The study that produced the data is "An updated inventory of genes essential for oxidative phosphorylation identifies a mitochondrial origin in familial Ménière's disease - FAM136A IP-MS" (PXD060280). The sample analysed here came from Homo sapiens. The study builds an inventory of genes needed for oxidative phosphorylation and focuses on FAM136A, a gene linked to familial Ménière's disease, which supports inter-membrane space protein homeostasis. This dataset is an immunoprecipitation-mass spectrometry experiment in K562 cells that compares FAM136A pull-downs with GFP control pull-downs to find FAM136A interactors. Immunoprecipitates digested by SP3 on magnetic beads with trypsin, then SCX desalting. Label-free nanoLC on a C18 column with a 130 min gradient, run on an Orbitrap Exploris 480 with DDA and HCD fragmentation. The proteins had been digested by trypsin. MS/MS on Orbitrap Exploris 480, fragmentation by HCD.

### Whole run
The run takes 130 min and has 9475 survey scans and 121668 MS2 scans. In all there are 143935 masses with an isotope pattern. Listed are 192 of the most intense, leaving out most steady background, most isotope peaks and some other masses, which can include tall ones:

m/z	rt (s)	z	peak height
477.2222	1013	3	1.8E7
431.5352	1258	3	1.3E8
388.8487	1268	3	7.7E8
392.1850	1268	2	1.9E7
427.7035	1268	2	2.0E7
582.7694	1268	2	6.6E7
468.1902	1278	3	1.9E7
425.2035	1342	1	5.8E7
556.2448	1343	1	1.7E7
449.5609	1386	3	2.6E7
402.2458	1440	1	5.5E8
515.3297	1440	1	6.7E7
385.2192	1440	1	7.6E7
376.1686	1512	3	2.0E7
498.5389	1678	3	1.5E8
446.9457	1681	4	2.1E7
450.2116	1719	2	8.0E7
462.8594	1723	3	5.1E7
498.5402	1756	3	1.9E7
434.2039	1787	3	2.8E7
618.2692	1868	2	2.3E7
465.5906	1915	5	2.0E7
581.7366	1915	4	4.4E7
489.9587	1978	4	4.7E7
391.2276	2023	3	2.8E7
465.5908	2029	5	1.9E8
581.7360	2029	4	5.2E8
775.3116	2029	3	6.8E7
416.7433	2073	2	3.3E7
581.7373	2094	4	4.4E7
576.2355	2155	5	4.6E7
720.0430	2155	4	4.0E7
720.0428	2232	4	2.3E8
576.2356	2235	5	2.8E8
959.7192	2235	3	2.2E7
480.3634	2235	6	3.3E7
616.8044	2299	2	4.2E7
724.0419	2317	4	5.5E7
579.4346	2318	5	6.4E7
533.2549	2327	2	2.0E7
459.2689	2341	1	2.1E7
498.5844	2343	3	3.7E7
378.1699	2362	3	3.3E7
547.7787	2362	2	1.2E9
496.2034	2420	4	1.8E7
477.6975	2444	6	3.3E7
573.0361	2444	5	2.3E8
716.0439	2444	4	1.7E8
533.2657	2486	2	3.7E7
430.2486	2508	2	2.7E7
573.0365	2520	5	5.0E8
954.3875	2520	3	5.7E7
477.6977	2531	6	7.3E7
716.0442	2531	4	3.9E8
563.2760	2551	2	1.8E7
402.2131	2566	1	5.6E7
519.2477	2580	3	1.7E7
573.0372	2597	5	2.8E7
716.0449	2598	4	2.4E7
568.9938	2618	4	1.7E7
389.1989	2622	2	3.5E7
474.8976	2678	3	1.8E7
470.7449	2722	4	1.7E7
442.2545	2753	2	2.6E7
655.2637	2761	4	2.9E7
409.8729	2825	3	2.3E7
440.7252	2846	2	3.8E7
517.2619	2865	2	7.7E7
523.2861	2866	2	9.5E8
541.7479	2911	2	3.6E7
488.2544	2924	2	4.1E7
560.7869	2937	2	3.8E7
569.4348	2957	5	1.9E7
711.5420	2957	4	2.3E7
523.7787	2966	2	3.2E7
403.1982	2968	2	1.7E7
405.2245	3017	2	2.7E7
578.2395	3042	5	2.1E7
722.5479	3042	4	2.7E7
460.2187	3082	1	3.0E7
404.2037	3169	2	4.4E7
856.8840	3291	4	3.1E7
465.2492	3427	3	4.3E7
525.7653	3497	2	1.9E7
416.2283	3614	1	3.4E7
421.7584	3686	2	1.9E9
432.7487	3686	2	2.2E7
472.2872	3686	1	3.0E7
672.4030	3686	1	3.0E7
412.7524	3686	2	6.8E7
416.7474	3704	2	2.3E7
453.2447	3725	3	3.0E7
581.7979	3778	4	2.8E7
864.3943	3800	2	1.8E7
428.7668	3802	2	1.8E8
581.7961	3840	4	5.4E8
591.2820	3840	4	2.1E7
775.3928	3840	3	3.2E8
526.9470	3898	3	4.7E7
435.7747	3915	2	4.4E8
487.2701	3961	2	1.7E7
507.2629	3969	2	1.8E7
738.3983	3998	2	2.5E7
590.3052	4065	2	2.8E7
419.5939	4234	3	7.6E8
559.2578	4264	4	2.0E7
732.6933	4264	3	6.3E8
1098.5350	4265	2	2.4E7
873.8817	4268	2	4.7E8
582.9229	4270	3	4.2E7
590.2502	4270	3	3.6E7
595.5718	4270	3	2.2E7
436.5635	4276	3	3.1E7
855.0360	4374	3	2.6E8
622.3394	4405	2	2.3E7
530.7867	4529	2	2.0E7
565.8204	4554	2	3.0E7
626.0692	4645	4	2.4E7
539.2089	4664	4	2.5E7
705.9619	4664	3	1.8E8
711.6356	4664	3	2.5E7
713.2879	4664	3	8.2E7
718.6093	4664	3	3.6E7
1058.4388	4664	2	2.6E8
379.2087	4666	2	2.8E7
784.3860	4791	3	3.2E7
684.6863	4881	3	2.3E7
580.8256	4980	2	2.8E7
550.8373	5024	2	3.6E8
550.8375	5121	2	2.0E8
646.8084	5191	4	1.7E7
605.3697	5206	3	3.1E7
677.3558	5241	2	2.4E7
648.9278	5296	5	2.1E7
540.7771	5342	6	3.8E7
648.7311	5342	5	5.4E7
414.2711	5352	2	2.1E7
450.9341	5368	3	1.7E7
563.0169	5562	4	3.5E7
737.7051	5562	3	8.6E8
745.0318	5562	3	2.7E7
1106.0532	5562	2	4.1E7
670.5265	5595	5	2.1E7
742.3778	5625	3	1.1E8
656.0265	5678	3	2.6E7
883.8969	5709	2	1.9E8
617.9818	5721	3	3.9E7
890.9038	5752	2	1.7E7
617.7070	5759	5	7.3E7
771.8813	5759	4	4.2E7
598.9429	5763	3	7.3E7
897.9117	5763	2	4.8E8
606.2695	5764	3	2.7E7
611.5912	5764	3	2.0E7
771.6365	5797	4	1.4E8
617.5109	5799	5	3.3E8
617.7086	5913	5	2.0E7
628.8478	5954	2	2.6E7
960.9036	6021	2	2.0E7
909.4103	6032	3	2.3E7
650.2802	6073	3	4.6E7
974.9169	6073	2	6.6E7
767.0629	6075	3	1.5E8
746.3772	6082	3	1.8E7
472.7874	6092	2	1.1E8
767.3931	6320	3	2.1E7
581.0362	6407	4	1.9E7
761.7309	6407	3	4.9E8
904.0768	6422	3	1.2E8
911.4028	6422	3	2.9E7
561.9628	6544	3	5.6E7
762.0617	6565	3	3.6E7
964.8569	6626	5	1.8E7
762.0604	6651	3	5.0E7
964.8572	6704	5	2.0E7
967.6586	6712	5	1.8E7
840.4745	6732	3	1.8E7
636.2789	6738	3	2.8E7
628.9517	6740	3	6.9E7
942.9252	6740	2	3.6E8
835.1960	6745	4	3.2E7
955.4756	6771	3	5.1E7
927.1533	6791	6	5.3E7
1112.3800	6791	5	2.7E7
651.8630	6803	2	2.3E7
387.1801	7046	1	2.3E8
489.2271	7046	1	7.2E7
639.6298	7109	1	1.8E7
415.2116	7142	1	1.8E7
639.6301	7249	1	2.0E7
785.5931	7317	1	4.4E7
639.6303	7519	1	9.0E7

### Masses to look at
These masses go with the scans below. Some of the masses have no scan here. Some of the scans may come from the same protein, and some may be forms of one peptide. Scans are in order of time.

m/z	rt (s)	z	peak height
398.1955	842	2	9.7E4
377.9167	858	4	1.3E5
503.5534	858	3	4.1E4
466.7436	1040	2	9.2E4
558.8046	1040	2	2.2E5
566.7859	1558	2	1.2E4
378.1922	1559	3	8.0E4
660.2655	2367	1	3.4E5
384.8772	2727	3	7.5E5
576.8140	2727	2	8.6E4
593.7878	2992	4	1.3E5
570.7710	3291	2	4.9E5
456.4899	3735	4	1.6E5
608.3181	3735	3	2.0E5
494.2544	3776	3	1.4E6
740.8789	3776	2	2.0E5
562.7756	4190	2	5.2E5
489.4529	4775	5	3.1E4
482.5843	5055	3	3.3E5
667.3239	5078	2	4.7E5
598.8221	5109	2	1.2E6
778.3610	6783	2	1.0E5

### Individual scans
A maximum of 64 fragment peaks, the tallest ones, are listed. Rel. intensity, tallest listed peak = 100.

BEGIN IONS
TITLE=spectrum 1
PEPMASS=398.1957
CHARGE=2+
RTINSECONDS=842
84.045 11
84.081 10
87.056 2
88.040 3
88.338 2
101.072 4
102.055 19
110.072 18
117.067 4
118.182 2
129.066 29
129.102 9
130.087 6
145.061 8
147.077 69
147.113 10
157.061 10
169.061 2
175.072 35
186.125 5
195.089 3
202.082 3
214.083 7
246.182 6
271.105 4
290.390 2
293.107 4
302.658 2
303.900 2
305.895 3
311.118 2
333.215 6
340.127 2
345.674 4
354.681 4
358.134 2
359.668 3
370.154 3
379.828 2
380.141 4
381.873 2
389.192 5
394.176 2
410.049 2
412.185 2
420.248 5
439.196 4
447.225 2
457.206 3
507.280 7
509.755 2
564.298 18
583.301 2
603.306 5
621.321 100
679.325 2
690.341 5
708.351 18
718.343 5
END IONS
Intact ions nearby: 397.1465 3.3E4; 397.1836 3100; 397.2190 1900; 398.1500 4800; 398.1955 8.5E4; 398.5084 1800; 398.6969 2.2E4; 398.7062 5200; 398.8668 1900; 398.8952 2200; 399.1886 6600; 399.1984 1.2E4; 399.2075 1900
Best match: SSGGSSSVK [99%]
Fragment assignments: 621.321 [y7]; 147.077 [a2]; 175.072 [b2]; 708.351 [y8]; 564.298 [y6]; 157.061 [b2-H2O]; 84.081 [immonium K-NH3]; 147.113 [y1]; 129.102 [y1-H2O]; 145.061 [int. SG]; 507.280 [y5]; 214.083 [b3-H2O]; 333.215 [y3]; 130.087 [y1-NH3]; 246.182 [y2]; 420.248 [y4]; 690.341 [y8-H2O]; 603.306 [y7-H2O]; 389.192 [p-H2O++]; 271.105 [b4-H2O]; 345.674 [y8-H2O++]; 117.067 [int. SG-CO]; 354.681 [y8++]; 202.082 [int. SGG]; 358.134 [b5-H2O]

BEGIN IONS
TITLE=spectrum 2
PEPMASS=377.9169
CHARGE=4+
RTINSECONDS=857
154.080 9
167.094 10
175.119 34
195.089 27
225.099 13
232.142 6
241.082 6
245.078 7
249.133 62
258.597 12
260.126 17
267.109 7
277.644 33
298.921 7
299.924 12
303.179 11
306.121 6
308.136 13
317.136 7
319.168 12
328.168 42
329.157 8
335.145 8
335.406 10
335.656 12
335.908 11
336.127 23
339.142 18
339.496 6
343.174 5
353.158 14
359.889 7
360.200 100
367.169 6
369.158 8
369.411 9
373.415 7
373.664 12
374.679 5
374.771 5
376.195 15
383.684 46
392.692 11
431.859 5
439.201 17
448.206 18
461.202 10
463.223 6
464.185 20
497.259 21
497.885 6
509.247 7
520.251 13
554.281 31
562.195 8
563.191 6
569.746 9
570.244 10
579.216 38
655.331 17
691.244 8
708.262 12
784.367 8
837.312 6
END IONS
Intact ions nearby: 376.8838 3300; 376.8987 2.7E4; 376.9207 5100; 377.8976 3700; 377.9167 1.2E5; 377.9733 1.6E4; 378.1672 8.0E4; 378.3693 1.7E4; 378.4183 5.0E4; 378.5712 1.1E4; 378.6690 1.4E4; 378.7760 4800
Best match: QSHQDEETGHGQR [99%]
Fragment assignments: 360.200 [y3]; 249.133 [y4++]; 383.684 [y7-H2O++]; 328.168 [y6++]; 579.216 [b5-NH3]; 175.119 [y1]; 277.644 [y5++]; 554.281 [y5]; 336.127 [b3-NH3]; 497.259 [y4]; 448.206 [y8-H2O++]; 655.331 [y6]; 353.158 [b3]; 225.099 [int. SH]; 708.262 [b6-NH3]; 373.664 [p-NH3++++]; 303.179 [y2]; 392.692 [y7++]; 570.244 [y10-NH3++]; 569.746 [y10-H2O++]; 335.145 [b3-H2O]; 784.367 [y7]; 373.415 [p-H2O++++]; 245.078 [int. DE]; 431.859 [y11+++]; 343.174 [y3-NH3]
Further peaks fit a co-eluting peptide: HGSGLGHSSSHGQHGSGSGR, 5+, precursor 377.97. Ions: 195.089 [b2]; 232.142 [y2]; 339.142 [b4]; 376.195 [y4]; 509.247 [b6]; 520.251 [y6]

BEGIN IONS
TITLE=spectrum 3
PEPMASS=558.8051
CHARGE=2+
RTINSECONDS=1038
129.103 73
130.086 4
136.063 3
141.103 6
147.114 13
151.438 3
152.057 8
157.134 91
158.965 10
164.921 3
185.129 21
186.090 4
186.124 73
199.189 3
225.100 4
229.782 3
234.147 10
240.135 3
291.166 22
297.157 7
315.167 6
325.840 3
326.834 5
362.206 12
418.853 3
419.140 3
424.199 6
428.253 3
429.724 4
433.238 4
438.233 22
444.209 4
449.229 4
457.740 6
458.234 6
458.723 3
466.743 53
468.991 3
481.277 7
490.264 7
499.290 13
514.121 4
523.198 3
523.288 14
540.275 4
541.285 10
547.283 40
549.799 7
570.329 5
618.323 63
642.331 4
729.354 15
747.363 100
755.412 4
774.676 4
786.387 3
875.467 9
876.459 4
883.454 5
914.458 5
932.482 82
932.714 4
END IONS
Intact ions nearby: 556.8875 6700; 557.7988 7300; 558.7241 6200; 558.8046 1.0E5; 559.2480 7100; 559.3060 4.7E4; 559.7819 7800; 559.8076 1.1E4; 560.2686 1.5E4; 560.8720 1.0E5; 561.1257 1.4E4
Best match: AIGKEAGGAAGSK [99%]
Fragment assignments: 747.363 [y9]; 157.134 [a2]; 932.482 [y11]; 129.103 [y1-H2O]; 186.124 [int. GK]; 618.323 [y8]; 466.743 [y11++]; 547.283 [y7]; 438.233 [y10++]; 291.166 [y3]; 185.129 [b2]; 729.354 [y9-H2O]; 523.288 [y12++]; 147.114 [y1]; 499.290 [b5]; 362.206 [y4]; 234.147 [y2]; 875.467 [y10]; 481.277 [b5-H2O]; 490.264 [y6]; 297.157 [int. GKE-H2O]; 549.799 [p-H2O++]; 315.167 [int. GKE]; 457.740 [y11-H2O++]; 458.234 [y11-NH3++]; 883.454 [b11]; 570.329 [b6]; 914.458 [y11-H2O]; 130.086 [y1-NH3]; 186.090 [int. AGG]; 755.412 [b9]; 433.238 [y5]; 429.724 [y10-NH3++]; 428.253 [int. IGKE]

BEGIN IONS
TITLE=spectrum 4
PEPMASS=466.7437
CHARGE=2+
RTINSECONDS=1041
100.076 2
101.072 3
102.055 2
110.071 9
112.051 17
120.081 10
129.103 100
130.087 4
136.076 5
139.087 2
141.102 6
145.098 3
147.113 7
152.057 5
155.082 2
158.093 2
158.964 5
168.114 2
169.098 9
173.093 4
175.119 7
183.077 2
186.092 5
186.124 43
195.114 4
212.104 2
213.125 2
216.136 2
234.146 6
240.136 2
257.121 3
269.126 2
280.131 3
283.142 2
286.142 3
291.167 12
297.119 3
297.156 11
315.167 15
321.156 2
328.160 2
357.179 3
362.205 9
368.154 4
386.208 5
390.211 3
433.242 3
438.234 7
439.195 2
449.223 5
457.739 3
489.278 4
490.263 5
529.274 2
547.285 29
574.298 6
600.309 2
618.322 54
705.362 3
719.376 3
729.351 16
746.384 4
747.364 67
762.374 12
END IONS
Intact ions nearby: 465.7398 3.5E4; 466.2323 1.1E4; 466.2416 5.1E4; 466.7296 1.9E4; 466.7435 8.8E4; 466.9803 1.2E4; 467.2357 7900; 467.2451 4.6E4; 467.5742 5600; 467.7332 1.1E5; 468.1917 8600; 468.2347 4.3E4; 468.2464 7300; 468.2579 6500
Against scan 3, this peptide measures about 184.12 Da lighter. The two peak together, so the shorter may have broken off the longer in the ion source. Shared peaks include that scan's y3, y4, y5, y6, y7, y8, y9 and y10++. Moved by the same mass: that scan's b5 to 315.167 (b3 here), b6 to 386.208 (b4 here).
Best match: GKEAGGAAGSK [99%]
Fragment assignments: 129.103 [y1-H2O]; 747.364 [y9]; 618.322 [y8]; 186.124 [b2]; 547.285 [y7]; 729.351 [y9-H2O]; 315.167 [b3]; 291.167 [y3]; 297.156 [b3-H2O]; 169.098 [b2-NH3]; 362.205 [y4]; 438.234 [y10++]; 147.113 [y1]; 234.146 [y2]; 386.208 [b4]; 490.263 [y6]; 130.087 [y1-NH3]; 433.242 [y5]; 457.739 [p-H2O++]; 102.055 [immonium E]; 529.274 [y7-H2O]; 600.309 [y8-H2O]; 168.114 [b2-H2O]; 216.136 [y2-H2O]

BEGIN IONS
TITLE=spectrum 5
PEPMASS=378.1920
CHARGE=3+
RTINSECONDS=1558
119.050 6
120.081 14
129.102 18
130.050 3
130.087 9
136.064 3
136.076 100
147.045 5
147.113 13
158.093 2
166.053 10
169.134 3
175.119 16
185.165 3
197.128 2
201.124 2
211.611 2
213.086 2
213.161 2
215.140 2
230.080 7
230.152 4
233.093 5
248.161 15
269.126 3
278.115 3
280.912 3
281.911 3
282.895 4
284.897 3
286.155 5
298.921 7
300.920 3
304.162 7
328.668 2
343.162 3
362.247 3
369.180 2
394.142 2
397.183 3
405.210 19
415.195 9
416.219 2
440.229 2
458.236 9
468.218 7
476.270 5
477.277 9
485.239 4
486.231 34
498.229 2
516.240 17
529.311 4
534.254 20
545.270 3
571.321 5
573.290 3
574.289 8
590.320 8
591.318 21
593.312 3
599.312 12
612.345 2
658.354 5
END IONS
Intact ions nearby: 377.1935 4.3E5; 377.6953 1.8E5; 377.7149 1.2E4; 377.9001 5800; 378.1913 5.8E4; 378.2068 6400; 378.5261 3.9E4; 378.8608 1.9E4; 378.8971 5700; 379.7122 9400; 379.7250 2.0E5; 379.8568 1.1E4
Best match: EREALETER [99%]
Fragment assignments: 486.231 [b4]; 534.254 [y4]; 405.210 [y3]; 516.240 [y4-H2O]; 175.119 [y1]; 599.312 [b5]; 415.195 [b3]; 458.236 [a4]; 468.218 [b4-H2O]; 304.162 [y2]; 571.321 [a5]; 269.126 [b2-NH3]; 397.183 [b3-H2O]; 158.093 [y1-NH3]

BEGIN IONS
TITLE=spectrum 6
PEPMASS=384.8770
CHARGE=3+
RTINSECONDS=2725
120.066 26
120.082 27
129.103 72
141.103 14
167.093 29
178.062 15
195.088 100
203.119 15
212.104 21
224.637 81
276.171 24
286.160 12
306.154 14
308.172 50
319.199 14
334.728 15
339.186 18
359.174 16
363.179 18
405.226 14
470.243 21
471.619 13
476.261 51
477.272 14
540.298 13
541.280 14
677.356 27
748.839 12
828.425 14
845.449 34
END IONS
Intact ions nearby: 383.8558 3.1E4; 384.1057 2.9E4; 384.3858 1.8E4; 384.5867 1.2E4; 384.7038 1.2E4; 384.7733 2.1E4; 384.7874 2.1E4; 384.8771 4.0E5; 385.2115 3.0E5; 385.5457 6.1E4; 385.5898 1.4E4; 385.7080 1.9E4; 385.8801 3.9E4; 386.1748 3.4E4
Best match: IGHPAPNFKAT [98%]
Fragment assignments: 476.261 [b5]; 308.172 [b3]; 845.449 [y8]; 120.082 [immonium F]; 677.356 [y6]; 120.066 [y1]; 339.186 [y6++]; 363.179 [int. GHPA]; 359.174 [int. PNF]; 203.119 [b4++]; 828.425 [y8-NH3]; 405.226 [b4]; 319.199 [y3]

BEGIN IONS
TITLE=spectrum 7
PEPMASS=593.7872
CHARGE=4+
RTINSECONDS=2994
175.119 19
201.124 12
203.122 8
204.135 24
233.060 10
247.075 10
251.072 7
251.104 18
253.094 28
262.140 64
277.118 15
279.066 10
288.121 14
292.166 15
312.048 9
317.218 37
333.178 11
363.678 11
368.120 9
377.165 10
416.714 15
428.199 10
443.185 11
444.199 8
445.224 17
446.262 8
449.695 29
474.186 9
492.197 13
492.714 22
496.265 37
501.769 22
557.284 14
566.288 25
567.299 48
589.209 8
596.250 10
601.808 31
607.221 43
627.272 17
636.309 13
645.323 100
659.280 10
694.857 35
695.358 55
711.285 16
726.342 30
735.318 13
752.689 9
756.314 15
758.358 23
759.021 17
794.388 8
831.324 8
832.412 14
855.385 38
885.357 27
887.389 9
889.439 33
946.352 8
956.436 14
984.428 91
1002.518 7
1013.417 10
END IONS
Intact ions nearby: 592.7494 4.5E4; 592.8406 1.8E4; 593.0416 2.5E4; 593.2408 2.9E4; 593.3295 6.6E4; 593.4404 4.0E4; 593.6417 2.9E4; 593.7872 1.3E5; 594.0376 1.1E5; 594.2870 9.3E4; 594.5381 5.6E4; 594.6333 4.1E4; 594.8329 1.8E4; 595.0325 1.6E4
Best match: VPREEDEEVSAELGHQAPSHR [99%]
Fragment assignments: 645.323 [y12++]; 984.428 [b8]; 695.358 [y6]; 567.299 [y5]; 855.385 [b7]; 496.265 [y4]; 694.857 [y13++]; 889.439 [y8]; 601.808 [y11++]; 726.342 [b6]; 566.288 [y10++]; 758.358 [y20+++]; 501.769 [y9++]; 492.714 [b8++]; 175.119 [y1]; 445.224 [y8++]; 627.272 [int. PREED]; 756.314 [int. PREEDE]; 416.714 [y7++]; 288.121 [int. SAE]; 832.412 [y7]; 956.436 [a8]; 557.284 [y10-H2O++]; 636.309 [y12-H2O++]; 363.678 [b6++]; 428.199 [b7++]; 1002.518 [y9]

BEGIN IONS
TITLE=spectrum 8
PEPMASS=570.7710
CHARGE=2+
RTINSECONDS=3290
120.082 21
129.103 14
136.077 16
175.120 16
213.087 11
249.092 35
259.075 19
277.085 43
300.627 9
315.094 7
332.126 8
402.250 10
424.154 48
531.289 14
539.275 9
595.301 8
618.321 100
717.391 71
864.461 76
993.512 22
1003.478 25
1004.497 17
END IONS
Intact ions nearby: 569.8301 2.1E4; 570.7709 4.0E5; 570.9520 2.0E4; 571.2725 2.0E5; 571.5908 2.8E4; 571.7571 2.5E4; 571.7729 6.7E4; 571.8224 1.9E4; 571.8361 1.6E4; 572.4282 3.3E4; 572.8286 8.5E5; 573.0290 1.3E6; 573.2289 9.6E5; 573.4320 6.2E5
Best match: M[Oxidation]EFVSEVQR [99%]
Fragment assignments: 618.321 [y5]; 864.461 [y7]; 717.391 [y6]; 424.154 [b3]; 277.085 [b2]; 249.092 [a2]; 993.512 [y8]; 120.082 [immonium F]; 259.075 [b2-H2O]; 175.120 [y1]; 531.289 [y4]; 213.087 [b2-CH4SO]; 402.250 [y3]

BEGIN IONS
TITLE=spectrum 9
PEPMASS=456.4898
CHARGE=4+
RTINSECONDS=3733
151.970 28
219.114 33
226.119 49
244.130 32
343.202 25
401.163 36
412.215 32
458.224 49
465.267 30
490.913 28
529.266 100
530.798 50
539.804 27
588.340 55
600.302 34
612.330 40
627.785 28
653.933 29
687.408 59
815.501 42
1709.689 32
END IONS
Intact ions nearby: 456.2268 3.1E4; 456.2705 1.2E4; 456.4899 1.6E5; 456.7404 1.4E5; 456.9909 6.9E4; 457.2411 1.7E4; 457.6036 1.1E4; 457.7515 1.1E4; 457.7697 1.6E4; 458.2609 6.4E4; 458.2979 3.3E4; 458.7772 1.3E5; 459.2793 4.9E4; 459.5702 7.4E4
Best match: KDVDAAYMNKVELQAK [98%]
Fragment assignments: 529.266 [b5]; 687.408 [y6]; 588.340 [y5]; 530.798 [y9++]; 458.224 [b4]; 226.119 [b2-H2O]; 815.501 [y7]; 612.330 [y10++]; 600.302 [b6]; 244.130 [b2]; 343.202 [b3]

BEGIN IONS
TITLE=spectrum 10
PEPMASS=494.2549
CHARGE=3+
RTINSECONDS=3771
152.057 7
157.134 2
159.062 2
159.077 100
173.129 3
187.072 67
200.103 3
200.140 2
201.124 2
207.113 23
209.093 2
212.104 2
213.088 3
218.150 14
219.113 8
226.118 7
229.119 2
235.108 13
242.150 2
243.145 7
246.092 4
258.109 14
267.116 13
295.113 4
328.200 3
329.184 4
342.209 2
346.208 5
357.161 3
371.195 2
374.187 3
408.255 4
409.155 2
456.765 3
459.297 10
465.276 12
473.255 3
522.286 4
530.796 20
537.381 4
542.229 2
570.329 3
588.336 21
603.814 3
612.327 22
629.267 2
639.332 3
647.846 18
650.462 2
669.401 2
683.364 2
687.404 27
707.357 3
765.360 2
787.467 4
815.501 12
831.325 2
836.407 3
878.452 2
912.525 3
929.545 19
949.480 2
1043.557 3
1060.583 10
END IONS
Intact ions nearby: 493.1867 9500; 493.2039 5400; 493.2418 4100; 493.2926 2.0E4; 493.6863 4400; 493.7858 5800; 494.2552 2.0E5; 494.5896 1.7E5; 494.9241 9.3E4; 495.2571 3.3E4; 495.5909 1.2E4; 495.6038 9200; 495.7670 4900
Relative to scan 9, the neutral mass is about 342.19 Da lighter. Shared peaks include scan 9's y5, y6, y7, y9++ and y10++. Shifted by that mass: scan 9's b5 to 187.072 (b2 here), b6 to 258.109 (b3 here).
Best match: DAAYMNKVELQAK [99%]
Fragment assignments: 159.077 [a2]; 187.072 [b2]; 687.404 [y6]; 207.113 [int. AY-CO]; 612.327 [y10++]; 588.336 [y5]; 530.796 [y9++]; 929.545 [y8]; 647.846 [y11++]; 218.150 [y2]; 258.109 [b3]; 235.108 [int. AY]; 267.116 [int. YM-CO]; 465.276 [y8++]; 815.501 [y7]; 459.297 [y4]; 1060.583 [y9]; 243.145 [int. NK]; 346.208 [y3]; 329.184 [y3-NH3]; 522.286 [y9-NH3++]; 295.113 [int. YM]; 246.092 [int. MN]; 408.255 [y7++]; 456.765 [y8-NH3++]; 912.525 [y8-NH3]; 639.332 [y11-NH3++]; 374.187 [int. MNK]; 570.329 [y5-H2O]; 200.103 [int. QA]; 603.814 [y10-NH3++]; 1043.557 [y9-NH3]; 473.255 [int. MNKV]; 328.200 [y3-H2O]; 201.124 [y2-NH3]; 200.140 [y2-H2O]; 229.119 [int. VE]; 242.150 [int. LQ]; 371.195 [int. ELQ]; 409.155 [int. YMN]; 683.364 [y12++]

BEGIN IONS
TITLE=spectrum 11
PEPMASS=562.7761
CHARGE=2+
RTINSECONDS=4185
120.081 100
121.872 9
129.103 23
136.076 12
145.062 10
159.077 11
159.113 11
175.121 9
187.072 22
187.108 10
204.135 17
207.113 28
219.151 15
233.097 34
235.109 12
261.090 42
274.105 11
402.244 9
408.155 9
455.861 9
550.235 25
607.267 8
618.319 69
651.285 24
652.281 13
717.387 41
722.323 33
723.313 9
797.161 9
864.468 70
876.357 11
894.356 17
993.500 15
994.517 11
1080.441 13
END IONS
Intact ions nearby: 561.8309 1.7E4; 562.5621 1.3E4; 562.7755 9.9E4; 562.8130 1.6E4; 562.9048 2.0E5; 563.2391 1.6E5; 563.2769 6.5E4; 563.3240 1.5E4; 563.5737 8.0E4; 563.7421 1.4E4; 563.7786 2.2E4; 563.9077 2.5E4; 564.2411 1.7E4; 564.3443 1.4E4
Relative to scan 8, the neutral mass is about 15.99 Da lighter. Shared peaks include scan 8's y1, y3, y5, y6, y7 and y8. Shifted by that mass: that scan's b2 to 261.090, b3 to 408.155.
Best match: MEFVSEVQR [99%]
Fragment assignments: 120.081 [immonium F]; 864.468 [y7]; 618.319 [y5]; 261.090 [b2]; 717.387 [y6]; 233.097 [a2]; 993.500 [y8]; 159.113 [int. VS-CO]; 187.108 [int. VS]; 723.313 [b6]; 175.121 [y1]; 402.244 [y3]; 408.155 [b3]

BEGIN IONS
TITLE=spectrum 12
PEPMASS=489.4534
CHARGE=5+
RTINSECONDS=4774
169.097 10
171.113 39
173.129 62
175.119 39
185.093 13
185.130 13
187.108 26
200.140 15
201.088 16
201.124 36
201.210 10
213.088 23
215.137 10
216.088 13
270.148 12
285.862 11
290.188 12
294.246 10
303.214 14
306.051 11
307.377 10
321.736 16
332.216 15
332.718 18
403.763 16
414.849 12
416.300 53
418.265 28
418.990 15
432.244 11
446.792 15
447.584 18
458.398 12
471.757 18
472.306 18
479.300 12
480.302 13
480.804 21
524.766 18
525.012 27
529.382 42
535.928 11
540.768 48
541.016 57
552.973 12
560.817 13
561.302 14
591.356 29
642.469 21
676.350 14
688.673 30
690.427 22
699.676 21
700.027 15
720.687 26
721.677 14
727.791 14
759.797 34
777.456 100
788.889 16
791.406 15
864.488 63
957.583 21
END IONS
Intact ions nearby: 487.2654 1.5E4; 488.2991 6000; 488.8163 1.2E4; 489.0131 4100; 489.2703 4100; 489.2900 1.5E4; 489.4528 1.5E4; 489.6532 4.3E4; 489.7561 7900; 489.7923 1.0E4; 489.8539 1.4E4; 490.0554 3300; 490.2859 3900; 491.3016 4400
Best match: LGLPDENKGDM[Oxidation]HYDAEIILKR [99%]
Fragment assignments: 416.300 [y3]; 529.382 [y4]; 175.119 [y1]; 171.113 [b2]; 720.687 [y18+++]; 642.469 [y5]; 957.583 [y8]; 321.736 [y5++]; 788.889 [y13++]; 200.140 [y3-NH3++]; 303.214 [y2]; 560.817 [y9++]

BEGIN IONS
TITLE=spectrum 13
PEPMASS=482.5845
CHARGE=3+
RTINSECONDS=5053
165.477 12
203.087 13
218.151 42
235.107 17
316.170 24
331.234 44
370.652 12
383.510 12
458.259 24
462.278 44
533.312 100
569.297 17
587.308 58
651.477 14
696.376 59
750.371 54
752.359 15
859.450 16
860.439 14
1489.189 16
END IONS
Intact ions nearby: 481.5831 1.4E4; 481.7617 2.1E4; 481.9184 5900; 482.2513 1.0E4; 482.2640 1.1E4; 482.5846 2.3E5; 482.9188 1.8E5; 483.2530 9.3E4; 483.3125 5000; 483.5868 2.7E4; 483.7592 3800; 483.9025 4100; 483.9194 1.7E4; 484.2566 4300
Best match: KSEIEYYAMLAK [99%]
Fragment assignments: 533.312 [y5]; 696.376 [y6]; 587.308 [b5]; 750.371 [b6]; 462.278 [y4]; 331.234 [y3]; 218.151 [y2]; 458.259 [b4]; 316.170 [int. AML]; 569.297 [b5-H2O]; 859.450 [y7]; 203.087 [int. AM]

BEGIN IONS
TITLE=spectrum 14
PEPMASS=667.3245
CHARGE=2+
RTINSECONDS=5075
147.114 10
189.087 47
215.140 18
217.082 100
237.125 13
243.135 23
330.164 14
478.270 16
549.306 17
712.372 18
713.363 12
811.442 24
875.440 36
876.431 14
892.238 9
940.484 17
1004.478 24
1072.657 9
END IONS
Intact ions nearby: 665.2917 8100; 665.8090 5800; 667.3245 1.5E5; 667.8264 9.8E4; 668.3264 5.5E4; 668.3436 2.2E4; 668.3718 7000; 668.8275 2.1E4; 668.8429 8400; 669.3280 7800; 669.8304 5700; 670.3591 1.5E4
Best match: SEIEYYAM[Oxidation]LAK [99%]
Fragment assignments: 217.082 [b2]; 189.087 [a2]; 875.440 [y7]; 1004.478 [y8]; 243.135 [int. EI]; 712.372 [y6]; 215.140 [int. EI-CO]; 549.306 [y5]; 940.484 [y8-CH4SO]; 478.270 [y4]; 330.164 [b3]; 147.114 [y1]

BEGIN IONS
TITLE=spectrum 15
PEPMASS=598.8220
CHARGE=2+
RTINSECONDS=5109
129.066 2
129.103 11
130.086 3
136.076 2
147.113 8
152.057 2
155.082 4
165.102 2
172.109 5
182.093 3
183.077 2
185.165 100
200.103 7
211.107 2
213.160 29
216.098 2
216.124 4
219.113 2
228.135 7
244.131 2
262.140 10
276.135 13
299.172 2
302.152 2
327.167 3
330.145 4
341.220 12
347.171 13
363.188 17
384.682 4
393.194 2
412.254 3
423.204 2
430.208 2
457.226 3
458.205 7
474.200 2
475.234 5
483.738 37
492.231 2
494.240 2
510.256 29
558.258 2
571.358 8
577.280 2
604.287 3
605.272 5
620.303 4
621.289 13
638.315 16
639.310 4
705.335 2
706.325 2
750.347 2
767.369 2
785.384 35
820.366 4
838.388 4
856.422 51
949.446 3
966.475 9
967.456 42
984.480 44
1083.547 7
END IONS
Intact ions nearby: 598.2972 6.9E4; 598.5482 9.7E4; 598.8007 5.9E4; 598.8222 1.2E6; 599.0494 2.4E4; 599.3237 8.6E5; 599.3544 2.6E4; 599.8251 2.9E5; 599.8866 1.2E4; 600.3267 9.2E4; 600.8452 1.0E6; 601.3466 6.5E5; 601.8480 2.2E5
Best match: LVQAFQFTDK [99%]
Fragment assignments: 185.165 [a2]; 856.422 [y7]; 984.480 [y8]; 967.456 [y8-NH3]; 483.738 [y8-H2O++]; 785.384 [y6]; 510.256 [y4]; 213.160 [b2]; 363.188 [y3]; 638.315 [y5]; 276.135 [int. FQ]; 621.289 [y5-NH3]; 347.171 [int. QAF]; 341.220 [b3]; 129.103 [y1-H2O]; 262.140 [y2]; 966.475 [y8-H2O]; 147.113 [y1]; 1083.547 [y9]; 200.103 [int. QA]; 228.135 [int. VQ]; 172.109 [int. QA-CO]; 475.234 [int. QAFQ]; 620.303 [y5-H2O]; 384.682 [y6-NH3++]; 412.254 [b4]; 130.086 [y1-NH3]; 393.194 [y6++]; 244.131 [y2-H2O]; 299.172 [int. VQA]; 423.204 [int. FQF]; 494.240 [int. AFQF]; 219.113 [int. AF]; 767.369 [y6-H2O]

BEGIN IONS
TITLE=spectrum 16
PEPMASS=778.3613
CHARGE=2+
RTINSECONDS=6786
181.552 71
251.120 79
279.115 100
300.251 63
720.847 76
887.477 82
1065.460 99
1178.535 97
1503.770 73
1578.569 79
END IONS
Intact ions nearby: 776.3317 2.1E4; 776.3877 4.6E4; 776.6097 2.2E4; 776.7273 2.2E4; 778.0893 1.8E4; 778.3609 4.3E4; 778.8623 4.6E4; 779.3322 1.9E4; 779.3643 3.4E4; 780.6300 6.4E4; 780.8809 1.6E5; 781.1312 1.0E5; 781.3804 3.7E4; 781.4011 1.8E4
Best match: MFVLDEADEMLSR [90%]
Fragment assignments: 279.115 [b2]; 1065.460 [y9]; 1178.535 [y10]; 251.120 [a2]

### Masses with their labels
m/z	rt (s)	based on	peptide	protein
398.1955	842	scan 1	SSGGSSSVK	KRT1 (or a close relative)
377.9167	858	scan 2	QSHQDEETGHGQR	HRC
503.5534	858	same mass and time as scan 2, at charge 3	QSHQDEETGHGQR	HRC
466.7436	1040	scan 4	GKEAGGAAGSK	DMKN
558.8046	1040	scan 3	AIGKEAGGAAGSK	DMKN
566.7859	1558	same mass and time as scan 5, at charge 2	EREALETER	YARS2
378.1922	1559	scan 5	EREALETER	YARS2
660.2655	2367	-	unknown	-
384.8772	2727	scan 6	IGHPAPNFKAT	PRDX1
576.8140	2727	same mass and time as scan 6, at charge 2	IGHPAPNFKAT	PRDX1
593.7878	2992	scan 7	VPREEDEEVSAELGHQAPSHR	HRC
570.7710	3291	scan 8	M[Oxidation]EFVSEVQR	MRPS26
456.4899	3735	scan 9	KDVDAAYMNKVELQAK	KRT6A (or a close relative)
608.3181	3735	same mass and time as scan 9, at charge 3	KDVDAAYMNKVELQAK	KRT6A (or a close relative)
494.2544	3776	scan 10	DAAYMNKVELQAK	KRT6A (or a close relative)
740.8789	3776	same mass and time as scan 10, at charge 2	DAAYMNKVELQAK	KRT6A (or a close relative)
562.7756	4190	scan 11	MEFVSEVQR	MRPS26
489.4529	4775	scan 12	LGLPDENKGDM[Oxidation]HYDAEIILKR	CLCC1
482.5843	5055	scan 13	KSEIEYYAMLAK	RPL30
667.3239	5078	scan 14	SEIEYYAM[Oxidation]LAK	RPL30
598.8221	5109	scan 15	LVQAFQFTDK	PRDX1
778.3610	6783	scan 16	MFVLDEADEMLSR	EIF4A1 (or a close relative)

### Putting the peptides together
- Scans 2 and 7: 2 peptides of Sarcoplasmic reticulum histidine-rich calcium-binding protein (HRC, P23327). These scans cover residues 422-455 of its 699 residues.
- Scans 3 and 4: 2 peptides of Dermokine (DMKN, Q6E0U4). These scans cover residues 54-66 of its 476 residues.
- Scans 6 and 15: 2 peptides of Peroxiredoxin-1 (PRDX1, Q06830). These scans cover residues 8-18 and 159-168 of its 199 residues.
- Scans 9 and 10: 2 peptides of Keratin, type II cytoskeletal 6A (KRT6A, P02538). These scans cover residues 272-287 of its 564 residues. Each could also come from a close relative.
- Scans 13 and 14: 2 peptides of Large ribosomal subunit protein eL30 (RPL30, P62888). These scans cover residues 57-68 of its 115 residues.